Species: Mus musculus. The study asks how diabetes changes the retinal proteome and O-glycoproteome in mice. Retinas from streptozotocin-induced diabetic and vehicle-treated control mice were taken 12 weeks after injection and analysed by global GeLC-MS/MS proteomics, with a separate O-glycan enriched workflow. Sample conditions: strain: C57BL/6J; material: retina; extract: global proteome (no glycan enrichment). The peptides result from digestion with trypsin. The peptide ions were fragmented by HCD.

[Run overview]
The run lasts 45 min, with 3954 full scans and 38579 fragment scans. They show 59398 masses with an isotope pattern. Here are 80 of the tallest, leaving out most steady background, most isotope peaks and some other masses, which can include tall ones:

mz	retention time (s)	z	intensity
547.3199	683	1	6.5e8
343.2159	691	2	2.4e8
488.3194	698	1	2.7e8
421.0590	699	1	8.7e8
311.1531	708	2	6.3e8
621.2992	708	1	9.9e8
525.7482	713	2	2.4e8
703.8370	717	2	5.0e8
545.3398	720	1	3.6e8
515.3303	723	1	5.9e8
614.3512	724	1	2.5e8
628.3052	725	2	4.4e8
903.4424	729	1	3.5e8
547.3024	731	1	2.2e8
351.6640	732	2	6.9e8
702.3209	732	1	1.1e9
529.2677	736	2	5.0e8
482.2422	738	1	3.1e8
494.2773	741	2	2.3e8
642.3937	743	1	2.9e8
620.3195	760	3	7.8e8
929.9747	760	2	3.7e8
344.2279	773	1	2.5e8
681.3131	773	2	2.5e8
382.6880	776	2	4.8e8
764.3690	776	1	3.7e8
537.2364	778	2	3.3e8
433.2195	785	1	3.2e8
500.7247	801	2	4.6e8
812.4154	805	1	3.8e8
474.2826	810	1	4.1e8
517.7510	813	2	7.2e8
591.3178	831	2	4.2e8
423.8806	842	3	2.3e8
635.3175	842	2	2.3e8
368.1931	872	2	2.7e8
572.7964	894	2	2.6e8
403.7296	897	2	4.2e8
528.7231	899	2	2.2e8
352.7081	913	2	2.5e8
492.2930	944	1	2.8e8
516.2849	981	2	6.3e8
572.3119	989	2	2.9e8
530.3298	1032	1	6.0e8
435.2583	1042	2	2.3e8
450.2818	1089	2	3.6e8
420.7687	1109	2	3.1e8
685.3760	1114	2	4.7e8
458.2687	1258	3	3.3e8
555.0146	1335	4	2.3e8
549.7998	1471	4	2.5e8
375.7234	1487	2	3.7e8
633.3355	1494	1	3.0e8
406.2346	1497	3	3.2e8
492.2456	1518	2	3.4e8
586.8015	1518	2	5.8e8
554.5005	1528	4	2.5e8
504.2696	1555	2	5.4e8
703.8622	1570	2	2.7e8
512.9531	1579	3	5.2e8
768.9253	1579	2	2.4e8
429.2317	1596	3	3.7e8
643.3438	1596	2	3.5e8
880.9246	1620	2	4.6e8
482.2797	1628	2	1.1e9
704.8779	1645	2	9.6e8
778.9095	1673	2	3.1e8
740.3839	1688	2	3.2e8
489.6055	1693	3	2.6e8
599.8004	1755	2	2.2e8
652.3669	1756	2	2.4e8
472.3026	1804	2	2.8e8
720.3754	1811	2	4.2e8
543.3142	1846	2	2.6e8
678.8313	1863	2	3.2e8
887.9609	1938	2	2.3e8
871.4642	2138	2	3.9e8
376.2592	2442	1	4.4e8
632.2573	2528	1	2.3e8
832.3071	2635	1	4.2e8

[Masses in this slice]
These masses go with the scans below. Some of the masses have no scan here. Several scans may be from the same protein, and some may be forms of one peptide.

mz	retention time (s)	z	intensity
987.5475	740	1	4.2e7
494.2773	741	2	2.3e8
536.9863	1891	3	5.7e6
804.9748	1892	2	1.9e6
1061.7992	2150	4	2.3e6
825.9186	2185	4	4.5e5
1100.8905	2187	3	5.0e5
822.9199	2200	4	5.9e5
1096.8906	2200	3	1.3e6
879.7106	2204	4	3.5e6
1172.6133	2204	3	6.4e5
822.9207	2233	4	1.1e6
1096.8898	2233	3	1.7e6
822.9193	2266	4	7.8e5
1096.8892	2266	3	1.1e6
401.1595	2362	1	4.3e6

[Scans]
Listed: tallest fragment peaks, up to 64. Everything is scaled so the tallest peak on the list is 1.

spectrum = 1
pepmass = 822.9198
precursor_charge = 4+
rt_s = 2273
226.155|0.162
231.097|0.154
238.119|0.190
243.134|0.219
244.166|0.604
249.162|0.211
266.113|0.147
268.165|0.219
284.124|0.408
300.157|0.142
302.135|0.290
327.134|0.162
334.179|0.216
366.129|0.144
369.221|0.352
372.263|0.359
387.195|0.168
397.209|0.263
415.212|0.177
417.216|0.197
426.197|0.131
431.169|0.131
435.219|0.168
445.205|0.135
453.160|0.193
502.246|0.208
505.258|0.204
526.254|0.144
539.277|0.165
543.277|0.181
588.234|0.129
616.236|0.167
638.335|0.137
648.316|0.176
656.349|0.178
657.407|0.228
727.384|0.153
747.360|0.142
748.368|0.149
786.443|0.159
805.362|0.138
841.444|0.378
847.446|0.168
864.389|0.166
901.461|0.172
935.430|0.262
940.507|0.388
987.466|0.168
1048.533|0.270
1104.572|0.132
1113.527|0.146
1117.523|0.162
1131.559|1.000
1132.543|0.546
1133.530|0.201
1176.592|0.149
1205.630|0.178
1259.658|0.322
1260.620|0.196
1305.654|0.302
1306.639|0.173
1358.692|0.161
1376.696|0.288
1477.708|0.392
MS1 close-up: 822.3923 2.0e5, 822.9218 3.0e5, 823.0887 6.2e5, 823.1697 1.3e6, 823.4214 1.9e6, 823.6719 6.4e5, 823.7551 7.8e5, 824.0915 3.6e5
Annotation: 505.258 y4 | 648.316 y5 +E[Methyl] | 864.389 y7 +SE | 935.430 y8 +A | 1131.559 y10 +PV | 1259.658 y11 +K | 1358.692 y12 +V | 987.466 y17^2+ | 415.212 b4 | 543.277 b5 +Q | 656.349 b6 +I | 727.384 b7 +A | 841.444 b8 +N | 940.507 b9 +V | 387.195 y3-NH3 | 1113.527 y10-H2O | 268.165 b3-H2O | 397.209 b4-H2O | 526.254 b5-NH3 | 638.335 b6-H2O | 366.129 internal SDY | 426.197 internal YYV | 453.160 internal YSSD
Peptide call: VSVEQIANVVLYSSDYYVKPVASEE[Methyl]TQEK
Probability: 75%
Also possible: VSVEQIANVVLYSSDYYVKPVASEETQE[Methyl]K (confidence 5%)
From: S-arrestin (Sag, P20443)

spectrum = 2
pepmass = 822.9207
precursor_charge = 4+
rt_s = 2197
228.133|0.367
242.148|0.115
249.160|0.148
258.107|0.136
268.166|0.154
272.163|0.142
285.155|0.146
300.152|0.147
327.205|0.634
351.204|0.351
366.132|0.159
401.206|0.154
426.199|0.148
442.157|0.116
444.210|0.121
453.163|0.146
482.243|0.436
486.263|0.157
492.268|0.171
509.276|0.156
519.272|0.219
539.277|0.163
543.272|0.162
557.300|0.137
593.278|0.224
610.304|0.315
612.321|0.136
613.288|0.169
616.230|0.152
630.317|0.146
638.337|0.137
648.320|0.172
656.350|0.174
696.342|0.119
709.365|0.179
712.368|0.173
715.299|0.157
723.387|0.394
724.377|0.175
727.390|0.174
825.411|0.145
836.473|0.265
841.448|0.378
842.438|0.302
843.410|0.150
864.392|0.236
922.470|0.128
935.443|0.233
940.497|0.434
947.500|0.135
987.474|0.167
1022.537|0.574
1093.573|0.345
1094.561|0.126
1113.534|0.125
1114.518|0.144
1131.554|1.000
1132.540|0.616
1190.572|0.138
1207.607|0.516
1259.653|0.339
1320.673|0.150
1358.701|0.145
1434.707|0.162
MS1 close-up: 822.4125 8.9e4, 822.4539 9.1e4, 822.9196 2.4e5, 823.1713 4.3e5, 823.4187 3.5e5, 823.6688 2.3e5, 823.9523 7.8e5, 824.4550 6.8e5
Annotation: 519.272 y4 | 648.320 y5 +E | 864.392 y7 +SE | 935.443 y8 +A | 1131.554 y10 +PV | 1259.653 y11 +K | 630.317 y11^2+ | 1358.701 y12 +V | 987.474 y17^2+ | 543.272 b5 | 656.350 b6 +I | 727.390 b7 +A | 841.448 b8 +N | 940.497 b9 +V | 272.163 y2-H2O | 401.206 y3-NH3 | 1113.534 y10-H2O | 1114.518 y10-NH3 | 268.166 b3-H2O | 638.337 b6-H2O | 1022.537 b10-NH3 | 285.155 internal ANV | 426.199 internal YYV | 442.157 internal DYY
Peptide call: VSVEQIANVVLYSSDYYVKPVASEETQE[Methyl]K
Probability: 40%
From: S-arrestin (Sag, P20443), if the peptide is right

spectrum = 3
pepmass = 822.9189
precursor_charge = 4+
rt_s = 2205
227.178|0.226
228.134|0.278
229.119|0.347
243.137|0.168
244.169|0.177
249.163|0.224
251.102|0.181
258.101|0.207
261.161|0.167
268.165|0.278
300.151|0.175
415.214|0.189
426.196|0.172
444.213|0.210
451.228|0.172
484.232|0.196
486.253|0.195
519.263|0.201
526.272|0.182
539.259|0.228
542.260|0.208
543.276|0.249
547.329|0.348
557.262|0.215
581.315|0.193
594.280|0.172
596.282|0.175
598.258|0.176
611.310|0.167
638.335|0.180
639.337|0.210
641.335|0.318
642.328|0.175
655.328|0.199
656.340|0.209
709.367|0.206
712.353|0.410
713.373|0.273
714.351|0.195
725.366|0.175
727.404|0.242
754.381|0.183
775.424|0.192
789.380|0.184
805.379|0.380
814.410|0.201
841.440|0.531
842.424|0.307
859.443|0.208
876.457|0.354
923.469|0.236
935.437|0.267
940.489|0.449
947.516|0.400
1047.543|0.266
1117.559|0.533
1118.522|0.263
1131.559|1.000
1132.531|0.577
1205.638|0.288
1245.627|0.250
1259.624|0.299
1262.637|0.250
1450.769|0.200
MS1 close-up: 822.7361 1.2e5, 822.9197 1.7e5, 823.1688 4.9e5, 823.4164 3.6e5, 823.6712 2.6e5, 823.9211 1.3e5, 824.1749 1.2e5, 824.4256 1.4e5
Annotation: 935.437 y8 | 1131.559 y10 +PV | 1259.624 y11 +K | 415.214 b4 | 543.276 b5 +Q | 727.404 b7 +IA | 841.440 b8 +N | 268.165 b3-H2O | 639.337 b6-NH3 | 923.469 b9-NH3
Peptide call: VSVEQIANVVLYSSDYYVKPVASE[Methyl]ETQEK
Probability: 10%
Also possible: VSVEQIANVVLYSSDYYVKPVASEE[Methyl]TQEK (confidence 10%); VSVEQIANVVLYSSDYYVKPVASEETQE[Methyl]K (confidence 10%)
From: S-arrestin (Sag, P20443), if the peptide is right

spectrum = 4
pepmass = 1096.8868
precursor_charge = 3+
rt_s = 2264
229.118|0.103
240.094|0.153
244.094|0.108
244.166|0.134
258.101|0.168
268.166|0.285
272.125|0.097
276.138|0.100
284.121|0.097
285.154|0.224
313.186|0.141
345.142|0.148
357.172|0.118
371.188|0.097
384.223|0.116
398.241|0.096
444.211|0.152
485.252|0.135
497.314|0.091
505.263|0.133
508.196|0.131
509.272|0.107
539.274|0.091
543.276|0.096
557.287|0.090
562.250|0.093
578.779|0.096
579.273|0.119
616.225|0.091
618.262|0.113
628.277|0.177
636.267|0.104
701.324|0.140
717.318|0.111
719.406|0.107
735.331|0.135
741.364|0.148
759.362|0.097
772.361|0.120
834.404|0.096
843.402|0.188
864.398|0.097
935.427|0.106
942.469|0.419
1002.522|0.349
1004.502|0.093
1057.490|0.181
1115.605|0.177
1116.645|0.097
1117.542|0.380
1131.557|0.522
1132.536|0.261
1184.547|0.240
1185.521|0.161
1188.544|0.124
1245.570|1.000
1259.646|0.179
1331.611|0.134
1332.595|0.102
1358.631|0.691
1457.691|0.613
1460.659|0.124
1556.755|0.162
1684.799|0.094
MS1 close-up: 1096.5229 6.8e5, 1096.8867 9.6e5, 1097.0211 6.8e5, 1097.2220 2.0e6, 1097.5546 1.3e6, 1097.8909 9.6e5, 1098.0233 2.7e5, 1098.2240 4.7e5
Annotation: 505.263 y4 | 864.398 y7 +SE[Methyl]E | 935.427 y8 +A | 1131.557 y10 +PV | 1259.646 y11 +K | 543.276 b5 | 759.362 y6-H2O | 834.404 y14-NH3^2+ | 268.166 b3-H2O
Peptide call: VSVEQIANVVLYSSDYYVKPVASE[Methyl]ETQEK
Probability: 20%
Also possible: VSVEQIANVVLYSSDYYVKPVASEE[Methyl]TQEK (confidence 20%)
From: S-arrestin (Sag, P20443), if the peptide is right

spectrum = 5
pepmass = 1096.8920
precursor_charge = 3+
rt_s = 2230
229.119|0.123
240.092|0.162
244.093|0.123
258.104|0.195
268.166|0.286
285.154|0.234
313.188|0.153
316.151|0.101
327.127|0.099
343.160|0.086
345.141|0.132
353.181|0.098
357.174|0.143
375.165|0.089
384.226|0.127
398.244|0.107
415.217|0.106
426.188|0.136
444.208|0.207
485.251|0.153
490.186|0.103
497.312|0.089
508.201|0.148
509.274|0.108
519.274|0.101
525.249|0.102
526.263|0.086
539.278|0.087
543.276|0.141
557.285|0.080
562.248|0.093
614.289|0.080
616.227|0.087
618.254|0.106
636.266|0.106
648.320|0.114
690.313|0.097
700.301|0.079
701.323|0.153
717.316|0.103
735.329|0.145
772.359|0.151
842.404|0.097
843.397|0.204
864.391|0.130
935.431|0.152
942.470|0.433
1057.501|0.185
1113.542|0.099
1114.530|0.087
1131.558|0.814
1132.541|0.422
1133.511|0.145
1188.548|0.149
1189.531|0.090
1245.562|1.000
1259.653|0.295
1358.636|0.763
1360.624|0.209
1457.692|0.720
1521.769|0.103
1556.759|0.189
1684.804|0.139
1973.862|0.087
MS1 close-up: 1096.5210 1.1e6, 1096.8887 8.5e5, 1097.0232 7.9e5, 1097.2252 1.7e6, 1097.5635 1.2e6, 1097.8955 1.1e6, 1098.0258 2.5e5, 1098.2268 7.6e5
Annotation: 519.274 y4 | 648.320 y5 +E | 864.391 y7 +SE | 935.431 y8 +A | 1131.558 y10 +PV | 1259.653 y11 +K | 1521.769 y13 +YV | 415.217 b4 | 543.276 b5 +Q | 316.151 y5-NH3^2+ | 1113.542 y10-H2O | 1114.530 y10-NH3 | 268.166 b3-H2O | 285.154 internal ANV | 313.188 internal QIA | 357.174 internal VEQ | 384.226 internal ANVV | 444.208 internal SVEQ
Peptide call: VSVEQIANVVLYSSDYYVKPVASEETQE[Methyl]K
Probability: 35%
From: S-arrestin (Sag, P20443), if the peptide is right

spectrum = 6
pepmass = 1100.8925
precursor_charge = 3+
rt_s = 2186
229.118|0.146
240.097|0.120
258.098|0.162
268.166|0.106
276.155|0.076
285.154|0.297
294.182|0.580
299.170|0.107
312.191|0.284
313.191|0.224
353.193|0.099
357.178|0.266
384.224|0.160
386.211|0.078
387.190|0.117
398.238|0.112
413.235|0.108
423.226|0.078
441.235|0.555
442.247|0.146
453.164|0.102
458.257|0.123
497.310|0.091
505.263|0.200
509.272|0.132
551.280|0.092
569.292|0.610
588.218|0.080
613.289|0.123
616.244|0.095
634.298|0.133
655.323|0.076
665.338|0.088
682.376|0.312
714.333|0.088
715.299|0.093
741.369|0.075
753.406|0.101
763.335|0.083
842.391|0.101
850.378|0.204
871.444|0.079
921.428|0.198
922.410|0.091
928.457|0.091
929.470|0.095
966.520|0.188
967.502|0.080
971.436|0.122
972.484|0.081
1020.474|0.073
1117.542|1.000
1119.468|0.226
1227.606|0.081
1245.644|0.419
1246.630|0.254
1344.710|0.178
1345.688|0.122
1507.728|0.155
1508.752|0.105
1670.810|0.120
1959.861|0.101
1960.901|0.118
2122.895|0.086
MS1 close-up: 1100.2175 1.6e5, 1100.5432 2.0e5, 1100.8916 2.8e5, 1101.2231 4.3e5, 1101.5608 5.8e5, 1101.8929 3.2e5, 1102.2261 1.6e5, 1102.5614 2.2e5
Annotation: 276.155 y2 +EK | 505.263 y4 +TQ | 634.298 y5 +E | 763.335 y6 +E | 850.378 y7 +S | 921.428 y8 +A | 1020.474 y9 +V | 1117.542 y10 +P | 1245.644 y11 +K | 1344.710 y12 +V | 1670.810 y14 +YY | 312.191 b3 +[Delta:H(2)C(2)]-VSV | 441.235 b4 +E | 569.292 b5 +Q | 682.376 b6 +I | 753.406 b7 +A | 966.520 b9 +NV | 386.211 y3-H2O | 387.190 y3-NH3 | 1227.606 y11-H2O | 294.182 b3-H2O | 423.226 b4-H2O | 551.280 b5-H2O | 665.338 b6-NH3 | 229.118 internal VE | 268.166 internal PVA | 285.154 internal ANV | 299.170 internal IAN | 357.178 internal VEQ | 384.224 internal ANVV | 398.238 internal IANV | 453.164 internal YSSD
Peptide call: [Delta:H(2)C(2)]-VSVEQIANVVLYSSDYYVKPVASEETQEK
Probability: 90%
From: S-arrestin (Sag, P20443)

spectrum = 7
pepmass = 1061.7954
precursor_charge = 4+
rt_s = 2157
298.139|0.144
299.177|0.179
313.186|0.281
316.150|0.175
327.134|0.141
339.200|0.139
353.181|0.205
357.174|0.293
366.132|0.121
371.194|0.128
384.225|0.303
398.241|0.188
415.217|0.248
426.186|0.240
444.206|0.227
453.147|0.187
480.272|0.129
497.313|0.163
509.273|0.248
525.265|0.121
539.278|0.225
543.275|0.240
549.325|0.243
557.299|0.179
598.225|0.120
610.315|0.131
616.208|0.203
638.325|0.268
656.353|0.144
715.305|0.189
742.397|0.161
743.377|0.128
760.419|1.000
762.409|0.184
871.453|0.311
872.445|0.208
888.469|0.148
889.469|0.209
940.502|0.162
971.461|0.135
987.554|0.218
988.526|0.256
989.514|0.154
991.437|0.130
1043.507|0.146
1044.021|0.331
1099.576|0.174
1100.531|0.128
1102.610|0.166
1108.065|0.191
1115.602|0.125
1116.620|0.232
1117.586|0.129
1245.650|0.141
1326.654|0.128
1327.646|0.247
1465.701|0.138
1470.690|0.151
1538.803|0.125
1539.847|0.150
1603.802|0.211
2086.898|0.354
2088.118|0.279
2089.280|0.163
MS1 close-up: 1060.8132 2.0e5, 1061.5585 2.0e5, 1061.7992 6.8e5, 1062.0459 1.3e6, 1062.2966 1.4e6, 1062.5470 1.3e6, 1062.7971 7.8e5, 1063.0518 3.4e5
Annotation: 549.325 y5 | 760.419 y7 +PN | 889.469 y8 +Q[Deamidated] | 988.526 y9 +V | 1116.620 y10 +K | 1245.650 y11 +E | 1603.802 y14 +ETQ | 1044.021 y19^2+ | 1108.065 y20^2+ +K | 415.217 b4 | 543.275 b5 +Q | 656.353 b6 +I | 940.502 b9 +ANV | 742.397 y7-H2O | 743.377 y7-NH3 | 871.453 y8-H2O | 872.445 y8-NH3 | 1099.576 y20-NH3^2+ | 525.265 b5-H2O | 298.139 internal SVE-H2O | 313.186 internal QIA | 316.150 internal SVE | 357.174 internal VEQ | 384.225 internal ANVV | 398.241 internal IANV | 444.206 internal SVEQ
Peptide call: VSVEQIANVVLYSSDYYVKPVASEETQEKVQ[Deamidated]PNSTLTK
Probability: 80%
From: S-arrestin (Sag, P20443), if the peptide is right

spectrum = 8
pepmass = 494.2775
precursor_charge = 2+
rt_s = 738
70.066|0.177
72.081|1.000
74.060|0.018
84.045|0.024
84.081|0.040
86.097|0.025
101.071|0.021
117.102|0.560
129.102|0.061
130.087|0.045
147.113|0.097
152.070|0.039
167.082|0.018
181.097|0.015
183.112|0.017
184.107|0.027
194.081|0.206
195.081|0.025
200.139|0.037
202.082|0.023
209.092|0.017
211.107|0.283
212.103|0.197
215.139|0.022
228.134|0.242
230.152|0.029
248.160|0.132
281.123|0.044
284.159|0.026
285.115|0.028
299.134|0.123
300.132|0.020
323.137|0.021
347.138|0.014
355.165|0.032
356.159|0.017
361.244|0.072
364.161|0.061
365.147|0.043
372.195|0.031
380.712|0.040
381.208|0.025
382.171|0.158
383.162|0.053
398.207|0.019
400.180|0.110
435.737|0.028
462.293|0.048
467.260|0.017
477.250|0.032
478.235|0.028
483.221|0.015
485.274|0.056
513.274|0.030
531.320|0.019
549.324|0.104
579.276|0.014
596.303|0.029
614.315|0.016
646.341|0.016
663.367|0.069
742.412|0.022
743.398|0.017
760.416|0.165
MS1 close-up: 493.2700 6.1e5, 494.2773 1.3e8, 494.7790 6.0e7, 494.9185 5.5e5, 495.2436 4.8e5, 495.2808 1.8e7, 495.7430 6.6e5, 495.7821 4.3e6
Annotation: 147.113 y1 +K | 248.160 y2 +T | 361.244 y3 +L | 462.293 y4 +T | 549.324 y5 +S | 663.367 y6 +N | 760.416 y7 +P | 380.712 y7^2+ | 228.134 b2 +VQ | 129.102 y1-H2O | 130.087 y1-NH3 | 230.152 y2-H2O | 531.320 y5-H2O | 646.341 y6-NH3 | 742.412 y7-H2O | 743.398 y7-NH3 | 435.737 y8-H2O^2+ | 211.107 b2-NH3 | 200.139 a2 | 485.274 precursor-H2O^2+ | 184.107 internal PN-CO | 202.082 internal NS | 212.103 internal PN | 215.139 internal TL | 281.123 internal PNS-H2O | 299.134 internal PNS | 400.180 internal PNST | 614.315 internal PNSTLT | 70.066 immonium P | 72.081 immonium V | 74.060 immonium T | 84.045 immonium Q-NH3 | 84.081 immonium K-NH3 | 86.097 immonium L/I | 101.071 immonium Q
Peptide call: VQPNSTLTK
Probability: 99%
From: S-arrestin (Sag, P20443)

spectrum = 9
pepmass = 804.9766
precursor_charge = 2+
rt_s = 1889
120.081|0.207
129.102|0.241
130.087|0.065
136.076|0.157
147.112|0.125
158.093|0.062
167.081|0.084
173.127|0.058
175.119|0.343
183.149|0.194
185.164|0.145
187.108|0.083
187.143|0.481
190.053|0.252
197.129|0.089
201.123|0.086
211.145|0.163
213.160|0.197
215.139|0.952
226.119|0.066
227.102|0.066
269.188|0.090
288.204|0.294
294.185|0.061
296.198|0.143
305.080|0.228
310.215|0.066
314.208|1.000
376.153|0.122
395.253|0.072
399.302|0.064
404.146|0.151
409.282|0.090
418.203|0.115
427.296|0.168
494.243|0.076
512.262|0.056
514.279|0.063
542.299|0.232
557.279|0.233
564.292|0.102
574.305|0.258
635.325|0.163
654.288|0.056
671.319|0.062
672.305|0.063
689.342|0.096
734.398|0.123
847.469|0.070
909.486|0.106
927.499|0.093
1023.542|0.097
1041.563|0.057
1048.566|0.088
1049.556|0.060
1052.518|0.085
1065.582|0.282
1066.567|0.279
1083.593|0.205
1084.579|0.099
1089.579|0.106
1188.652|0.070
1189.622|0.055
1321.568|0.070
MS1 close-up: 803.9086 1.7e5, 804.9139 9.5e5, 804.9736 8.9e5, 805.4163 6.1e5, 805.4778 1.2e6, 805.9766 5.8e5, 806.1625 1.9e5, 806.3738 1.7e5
Annotation: 175.119 y1 +R | 574.305 y4 +NRE | 1083.593 y9 | 542.299 y9^2+ | 215.139 b2 +TL | 314.208 b3 +V | 427.296 b4 +L | 158.093 y1-NH3 | 557.279 y4-NH3 | 671.319 y5-H2O | 672.305 y5-NH3 | 1065.582 y9-H2O | 1066.567 y9-NH3 | 197.129 b2-H2O | 296.198 b3-H2O | 409.282 b4-H2O | 187.143 a2 | 183.149 internal PL-CO | 185.164 internal LV-CO | 211.145 internal PL | 213.160 internal LV | 310.215 internal LVP
Peptide call: TLVLVPLLAN[Deamidated]NRER
Probability: 95%
From: S-arrestin (Sag, P20443)

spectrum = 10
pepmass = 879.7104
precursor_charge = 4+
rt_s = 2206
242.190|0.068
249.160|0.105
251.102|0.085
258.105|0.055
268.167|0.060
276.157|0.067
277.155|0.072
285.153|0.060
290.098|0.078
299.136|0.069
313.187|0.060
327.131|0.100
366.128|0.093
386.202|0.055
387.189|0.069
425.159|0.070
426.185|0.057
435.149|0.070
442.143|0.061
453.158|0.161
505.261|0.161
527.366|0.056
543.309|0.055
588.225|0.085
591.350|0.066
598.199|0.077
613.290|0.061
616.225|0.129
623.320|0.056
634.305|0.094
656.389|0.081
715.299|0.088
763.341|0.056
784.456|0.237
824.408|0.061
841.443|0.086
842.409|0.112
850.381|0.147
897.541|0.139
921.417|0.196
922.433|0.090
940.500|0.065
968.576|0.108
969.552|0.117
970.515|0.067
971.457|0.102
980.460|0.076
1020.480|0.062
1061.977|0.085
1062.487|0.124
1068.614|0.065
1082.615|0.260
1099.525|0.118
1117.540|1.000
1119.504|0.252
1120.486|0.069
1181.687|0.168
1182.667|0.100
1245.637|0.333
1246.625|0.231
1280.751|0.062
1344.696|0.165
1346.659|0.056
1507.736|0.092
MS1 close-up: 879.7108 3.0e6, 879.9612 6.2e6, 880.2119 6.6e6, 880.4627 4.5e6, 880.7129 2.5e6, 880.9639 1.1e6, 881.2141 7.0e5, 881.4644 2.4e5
Against scan 6, this peptide measures about 215.16 Da heavier. Recurring here: that scan's y5, y6, y7, y8, y9, y10, y11 and y12. Moved by the same mass: that scan's b4 to 656.389 (b6 here), b5 to 784.456 (b7 here), b6 to 897.541 (b8 here), b7 to 968.576 (b9 here), b9 to 1181.687 (b11 here).
Annotation: 276.157 y2 +EK | 505.261 y4 +TQ | 634.305 y5 +E | 763.341 y6 +E | 850.381 y7 +S | 921.417 y8 +A | 1020.480 y9 +V | 1117.540 y10 +P | 1245.637 y11 +K | 623.320 y11^2+ | 1344.696 y12 +V | 1507.736 y13 +Y | 980.460 y17^2+ | 1061.977 y18^2+ +Y | 242.190 b2 +IK | 656.389 b6 | 784.456 b7 +Q | 897.541 b8 +I | 968.576 b9 +A | 1082.615 b10 +N | 1181.687 b11 +V | 591.350 b11^2+ | 1280.751 b12 +V | 386.202 y3-H2O | 387.189 y3-NH3 | 1099.525 y10-H2O | 971.457 y17-H2O^2+ | 249.160 internal LY-CO | 251.102 internal YS | 268.167 internal PVA | 277.155 internal LY | 290.098 internal SSD | 313.187 internal QIA | 327.131 internal YY | 366.128 internal SDY | 453.158 internal YSSD | 1062.487 y18^2+ iso1
Peptide call: IKVSVEQIANVVLYSSDYYVKPVASEETQEK
Probability: 99%
From: S-arrestin (Sag, P20443)

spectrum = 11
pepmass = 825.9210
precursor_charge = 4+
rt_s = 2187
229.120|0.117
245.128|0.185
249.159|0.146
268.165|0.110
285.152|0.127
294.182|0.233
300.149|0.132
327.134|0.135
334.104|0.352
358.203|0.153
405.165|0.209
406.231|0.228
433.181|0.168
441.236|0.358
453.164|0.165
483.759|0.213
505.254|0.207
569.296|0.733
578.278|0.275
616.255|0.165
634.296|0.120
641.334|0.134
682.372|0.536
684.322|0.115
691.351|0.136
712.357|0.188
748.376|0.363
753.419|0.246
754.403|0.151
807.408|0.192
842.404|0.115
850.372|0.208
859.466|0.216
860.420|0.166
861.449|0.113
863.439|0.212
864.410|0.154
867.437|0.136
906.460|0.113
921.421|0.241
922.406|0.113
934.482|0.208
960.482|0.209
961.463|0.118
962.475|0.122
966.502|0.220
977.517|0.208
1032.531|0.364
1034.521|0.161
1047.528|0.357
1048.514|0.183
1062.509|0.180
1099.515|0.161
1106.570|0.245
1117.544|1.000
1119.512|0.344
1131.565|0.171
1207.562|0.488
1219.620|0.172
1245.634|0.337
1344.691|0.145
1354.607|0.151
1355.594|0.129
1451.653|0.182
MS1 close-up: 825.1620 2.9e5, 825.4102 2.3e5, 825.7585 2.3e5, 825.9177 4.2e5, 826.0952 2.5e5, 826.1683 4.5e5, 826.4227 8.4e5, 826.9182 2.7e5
Annotation: 505.254 y4 | 634.296 y5 +E | 850.372 y7 +SE | 921.421 y8 +A | 1117.544 y10 +PV | 1245.634 y11 +K | 1344.691 y12 +V | 441.236 b4 | 569.296 b5 +Q | 682.372 b6 +I | 753.419 b7 +A | 1099.515 y10-H2O | 294.182 b3-H2O | 268.165 internal PVA | 453.164 internal YSSD
Peptide call: [Delta:H(2)C(2)]-VSVEQIANVVLYSSDYYVKPVASEETQEK
Probability: 40%
From: S-arrestin (Sag, P20443), if the peptide is right

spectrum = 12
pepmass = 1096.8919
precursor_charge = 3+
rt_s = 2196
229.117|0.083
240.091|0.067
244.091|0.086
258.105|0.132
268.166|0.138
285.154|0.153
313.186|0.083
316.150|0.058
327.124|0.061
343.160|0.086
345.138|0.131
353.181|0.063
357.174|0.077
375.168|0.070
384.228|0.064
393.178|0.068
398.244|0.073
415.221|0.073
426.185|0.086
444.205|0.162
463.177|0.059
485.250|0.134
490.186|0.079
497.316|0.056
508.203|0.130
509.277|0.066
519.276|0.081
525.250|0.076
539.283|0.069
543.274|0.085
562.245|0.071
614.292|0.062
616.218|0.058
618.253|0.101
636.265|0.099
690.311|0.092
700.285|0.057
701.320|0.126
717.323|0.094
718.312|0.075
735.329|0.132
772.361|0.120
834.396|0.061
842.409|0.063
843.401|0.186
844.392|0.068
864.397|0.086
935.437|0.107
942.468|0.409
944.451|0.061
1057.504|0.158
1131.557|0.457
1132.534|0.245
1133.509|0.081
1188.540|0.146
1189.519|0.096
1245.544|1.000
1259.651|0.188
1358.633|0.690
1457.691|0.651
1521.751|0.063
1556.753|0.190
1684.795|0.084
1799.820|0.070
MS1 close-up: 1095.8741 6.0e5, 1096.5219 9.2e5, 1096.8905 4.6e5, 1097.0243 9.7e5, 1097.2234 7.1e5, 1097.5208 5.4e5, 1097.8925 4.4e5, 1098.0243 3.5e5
Annotation: 519.276 y4 | 864.397 y7 +SEE | 935.437 y8 +A | 1131.557 y10 +PV | 1259.651 y11 +K | 415.221 b4 | 543.274 b5 +Q | 316.150 y5-NH3^2+ | 268.166 b3-H2O
Peptide call: VSVEQIANVVLYSSDYYVKPVASEETQE[Methyl]K
Probability: 35%
From: S-arrestin (Sag, P20443), if the peptide is right

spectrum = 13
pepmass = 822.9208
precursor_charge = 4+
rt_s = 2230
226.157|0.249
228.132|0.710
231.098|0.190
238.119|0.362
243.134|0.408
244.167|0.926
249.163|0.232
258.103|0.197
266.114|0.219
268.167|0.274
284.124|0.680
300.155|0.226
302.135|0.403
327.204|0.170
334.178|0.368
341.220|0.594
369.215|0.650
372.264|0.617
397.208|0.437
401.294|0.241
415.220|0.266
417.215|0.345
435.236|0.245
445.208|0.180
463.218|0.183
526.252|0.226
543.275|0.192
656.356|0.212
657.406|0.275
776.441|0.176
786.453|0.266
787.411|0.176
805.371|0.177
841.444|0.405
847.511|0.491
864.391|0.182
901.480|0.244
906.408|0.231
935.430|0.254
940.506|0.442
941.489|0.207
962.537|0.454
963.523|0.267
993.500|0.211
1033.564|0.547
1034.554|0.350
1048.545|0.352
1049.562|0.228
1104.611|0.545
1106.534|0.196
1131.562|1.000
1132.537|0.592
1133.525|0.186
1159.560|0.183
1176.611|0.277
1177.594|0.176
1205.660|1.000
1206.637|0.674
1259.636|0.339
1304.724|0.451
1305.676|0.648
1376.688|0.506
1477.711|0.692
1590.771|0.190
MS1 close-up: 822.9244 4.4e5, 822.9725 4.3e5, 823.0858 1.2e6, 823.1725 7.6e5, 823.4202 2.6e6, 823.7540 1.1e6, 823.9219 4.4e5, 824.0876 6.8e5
Annotation: 864.391 y7 | 935.430 y8 +A | 1131.562 y10 +PV | 1259.636 y11 +K | 415.220 b4 | 543.275 b5 +Q | 656.356 b6 +I | 841.444 b8 +AN | 940.506 b9 +V | 268.167 b3-H2O | 397.208 b4-H2O | 526.252 b5-NH3 | 1376.688 b25-H2O^2+
Peptide call: VSVEQIANVVLYSSDYYVKPVASEETQE[Methyl]K
Probability: 15%
Also possible: VSVEQIANVVLYSSDYYVKPVASE[Methyl]ETQEK (confidence 15%); VSVEQIANVVLYSSDYYVKPVASEE[Methyl]TQEK (confidence 15%)
From: S-arrestin (Sag, P20443), if the peptide is right

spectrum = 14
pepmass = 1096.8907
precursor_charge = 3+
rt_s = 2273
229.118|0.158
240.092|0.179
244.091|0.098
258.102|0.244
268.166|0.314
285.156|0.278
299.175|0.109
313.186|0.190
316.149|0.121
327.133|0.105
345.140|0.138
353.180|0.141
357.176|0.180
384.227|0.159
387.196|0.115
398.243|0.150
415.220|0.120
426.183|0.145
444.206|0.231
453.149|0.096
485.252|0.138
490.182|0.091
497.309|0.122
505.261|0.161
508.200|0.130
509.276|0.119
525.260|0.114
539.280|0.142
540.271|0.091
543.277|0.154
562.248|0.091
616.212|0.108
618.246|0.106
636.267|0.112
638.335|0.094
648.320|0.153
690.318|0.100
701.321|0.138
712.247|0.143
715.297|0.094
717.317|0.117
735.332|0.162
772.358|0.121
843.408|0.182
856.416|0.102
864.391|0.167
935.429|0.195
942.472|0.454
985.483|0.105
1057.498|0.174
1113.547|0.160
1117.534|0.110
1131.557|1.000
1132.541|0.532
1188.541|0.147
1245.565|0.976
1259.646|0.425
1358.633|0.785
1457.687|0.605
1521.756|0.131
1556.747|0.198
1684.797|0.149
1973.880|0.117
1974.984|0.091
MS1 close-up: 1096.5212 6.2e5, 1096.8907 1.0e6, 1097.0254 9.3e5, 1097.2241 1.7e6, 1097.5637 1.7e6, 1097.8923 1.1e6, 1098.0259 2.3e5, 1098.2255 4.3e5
Annotation: 505.261 y4 | 648.320 y5 +E[Methyl] | 864.391 y7 +SE | 935.429 y8 +A | 1131.557 y10 +PV | 1259.646 y11 +K | 1521.756 y13 +YV | 415.220 b4 | 543.277 b5 +Q | 316.149 y5-NH3^2+ | 1113.547 y10-H2O | 268.166 b3-H2O | 525.260 b5-H2O | 285.156 internal ANV | 313.186 internal QIA | 357.176 internal VEQ | 384.227 internal ANVV | 398.243 internal IANV | 444.206 internal SVEQ
Peptide call: VSVEQIANVVLYSSDYYVKPVASEE[Methyl]TQEK
Probability: 40%
From: S-arrestin (Sag, P20443), if the peptide is right

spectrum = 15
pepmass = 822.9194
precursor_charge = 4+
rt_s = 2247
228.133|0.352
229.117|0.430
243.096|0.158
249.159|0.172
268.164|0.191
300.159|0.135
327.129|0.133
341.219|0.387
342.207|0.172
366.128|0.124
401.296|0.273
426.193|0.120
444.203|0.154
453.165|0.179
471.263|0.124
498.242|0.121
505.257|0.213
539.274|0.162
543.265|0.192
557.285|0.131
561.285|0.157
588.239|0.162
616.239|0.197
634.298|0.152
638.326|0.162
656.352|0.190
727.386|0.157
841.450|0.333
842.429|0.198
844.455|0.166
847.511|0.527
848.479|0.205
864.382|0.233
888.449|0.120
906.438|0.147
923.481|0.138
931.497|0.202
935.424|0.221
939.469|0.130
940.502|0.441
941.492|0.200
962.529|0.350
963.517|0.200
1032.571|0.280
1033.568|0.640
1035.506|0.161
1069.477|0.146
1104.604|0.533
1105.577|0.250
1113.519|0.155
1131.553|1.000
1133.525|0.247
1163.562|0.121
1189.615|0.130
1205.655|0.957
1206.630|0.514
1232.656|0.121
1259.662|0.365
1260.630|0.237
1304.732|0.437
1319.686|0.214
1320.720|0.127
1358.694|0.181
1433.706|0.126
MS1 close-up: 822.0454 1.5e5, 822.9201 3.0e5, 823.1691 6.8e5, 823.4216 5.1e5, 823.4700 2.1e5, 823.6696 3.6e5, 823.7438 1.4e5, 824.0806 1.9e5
Annotation: 505.257 y4 | 634.298 y5 +E | 864.382 y7 +SE[Methyl] | 935.424 y8 +A | 1131.553 y10 +PV | 1259.662 y11 +K | 1358.694 y12 +V | 543.265 b5 | 656.352 b6 +I | 727.386 b7 +A | 841.450 b8 +N | 940.502 b9 +V | 1113.519 y10-H2O | 557.285 y10-H2O^2+ | 268.164 b3-H2O | 923.481 b9-NH3 | 1319.686 b24-NH3^2+ | 366.128 internal SDY | 444.203 internal SVEQ
Peptide call: VSVEQIANVVLYSSDYYVKPVASE[Methyl]ETQEK
Probability: 35%
From: S-arrestin (Sag, P20443), if the peptide is right

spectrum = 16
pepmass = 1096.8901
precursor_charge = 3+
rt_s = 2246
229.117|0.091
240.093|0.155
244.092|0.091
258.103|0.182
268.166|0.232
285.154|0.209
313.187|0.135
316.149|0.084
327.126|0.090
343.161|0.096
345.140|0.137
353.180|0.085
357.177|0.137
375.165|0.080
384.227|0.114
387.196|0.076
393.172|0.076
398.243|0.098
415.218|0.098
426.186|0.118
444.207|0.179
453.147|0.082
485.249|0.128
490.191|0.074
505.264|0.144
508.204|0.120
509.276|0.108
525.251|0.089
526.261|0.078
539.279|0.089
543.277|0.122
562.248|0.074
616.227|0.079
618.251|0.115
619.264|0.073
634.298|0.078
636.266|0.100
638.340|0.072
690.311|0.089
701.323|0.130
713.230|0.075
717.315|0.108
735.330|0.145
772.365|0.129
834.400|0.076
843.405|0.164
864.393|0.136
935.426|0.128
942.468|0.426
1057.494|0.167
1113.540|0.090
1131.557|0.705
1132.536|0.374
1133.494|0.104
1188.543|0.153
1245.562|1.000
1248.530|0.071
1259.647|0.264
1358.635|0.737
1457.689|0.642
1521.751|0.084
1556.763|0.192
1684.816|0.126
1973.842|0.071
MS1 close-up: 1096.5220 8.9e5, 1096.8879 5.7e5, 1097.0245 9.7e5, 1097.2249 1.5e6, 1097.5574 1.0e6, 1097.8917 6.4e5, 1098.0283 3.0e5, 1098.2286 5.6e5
Annotation: 505.264 y4 | 634.298 y5 +E | 864.393 y7 +SE[Methyl] | 935.426 y8 +A | 1131.557 y10 +PV | 1259.647 y11 +K | 1521.751 y13 +YV | 1684.816 y14 +Y | 415.218 b4 | 543.277 b5 +Q | 1113.540 y10-H2O | 834.400 y14-NH3^2+ | 268.166 b3-H2O | 526.261 b5-NH3 | 638.340 b6-H2O | 285.154 internal ANV | 313.187 internal QIA | 316.149 internal SVE | 357.177 internal VEQ | 384.227 internal ANVV | 444.207 internal SVEQ
Peptide call: VSVEQIANVVLYSSDYYVKPVASE[Methyl]ETQEK
Probability: 35%
From: S-arrestin (Sag, P20443), if the peptide is right

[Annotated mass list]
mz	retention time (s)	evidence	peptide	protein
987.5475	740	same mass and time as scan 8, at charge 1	VQPNSTLTK	Sag
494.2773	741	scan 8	VQPNSTLTK	Sag
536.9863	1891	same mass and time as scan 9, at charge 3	TLVLVPLLAN[Deamidated]NRER	Sag
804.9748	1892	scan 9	TLVLVPLLAN[Deamidated]NRER	Sag
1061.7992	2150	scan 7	VSVEQIANVVLYSSDYYVKPVASEETQEKVQ[Deamidated]PNSTLTK (uncertain)	Sag, if the peptide is right
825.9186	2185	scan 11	[Delta:H(2)C(2)]-VSVEQIANVVLYSSDYYVKPVASEETQEK (only a guess)	Sag, if the peptide is right
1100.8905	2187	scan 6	[Delta:H(2)C(2)]-VSVEQIANVVLYSSDYYVKPVASEETQEK	Sag
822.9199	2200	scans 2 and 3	VSVEQIANVVLYSSDYYVKPVASEETQE[Methyl]K (only a guess)	Sag, if the peptide is right
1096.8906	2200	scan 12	VSVEQIANVVLYSSDYYVKPVASEETQE[Methyl]K (only a guess)	Sag, if the peptide is right
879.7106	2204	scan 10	IKVSVEQIANVVLYSSDYYVKPVASEETQEK	Sag
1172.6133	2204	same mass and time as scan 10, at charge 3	IKVSVEQIANVVLYSSDYYVKPVASEETQEK	Sag
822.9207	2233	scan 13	VSVEQIANVVLYSSDYYVKPVASEETQE[Methyl]K (only a guess)	Sag, if the peptide is right
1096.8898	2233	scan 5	VSVEQIANVVLYSSDYYVKPVASEETQE[Methyl]K (only a guess)	Sag, if the peptide is right
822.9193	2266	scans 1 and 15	VSVEQIANVVLYSSDYYVKPVASEE[Methyl]TQEK (site uncertain)	Sag
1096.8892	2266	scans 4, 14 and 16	VSVEQIANVVLYSSDYYVKPVASEE[Methyl]TQEK (only a guess)	Sag, if the peptide is right
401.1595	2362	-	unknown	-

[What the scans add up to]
- Scans 1, 6, 8, 9 and 10: 4 peptides of S-arrestin (Sag, P20443). These scans cover residues 238-291 of its 403 residues. Scans 2, 3, 4, 5, 7, 11, 12, 13, 14, 15 and 16 may belong here too.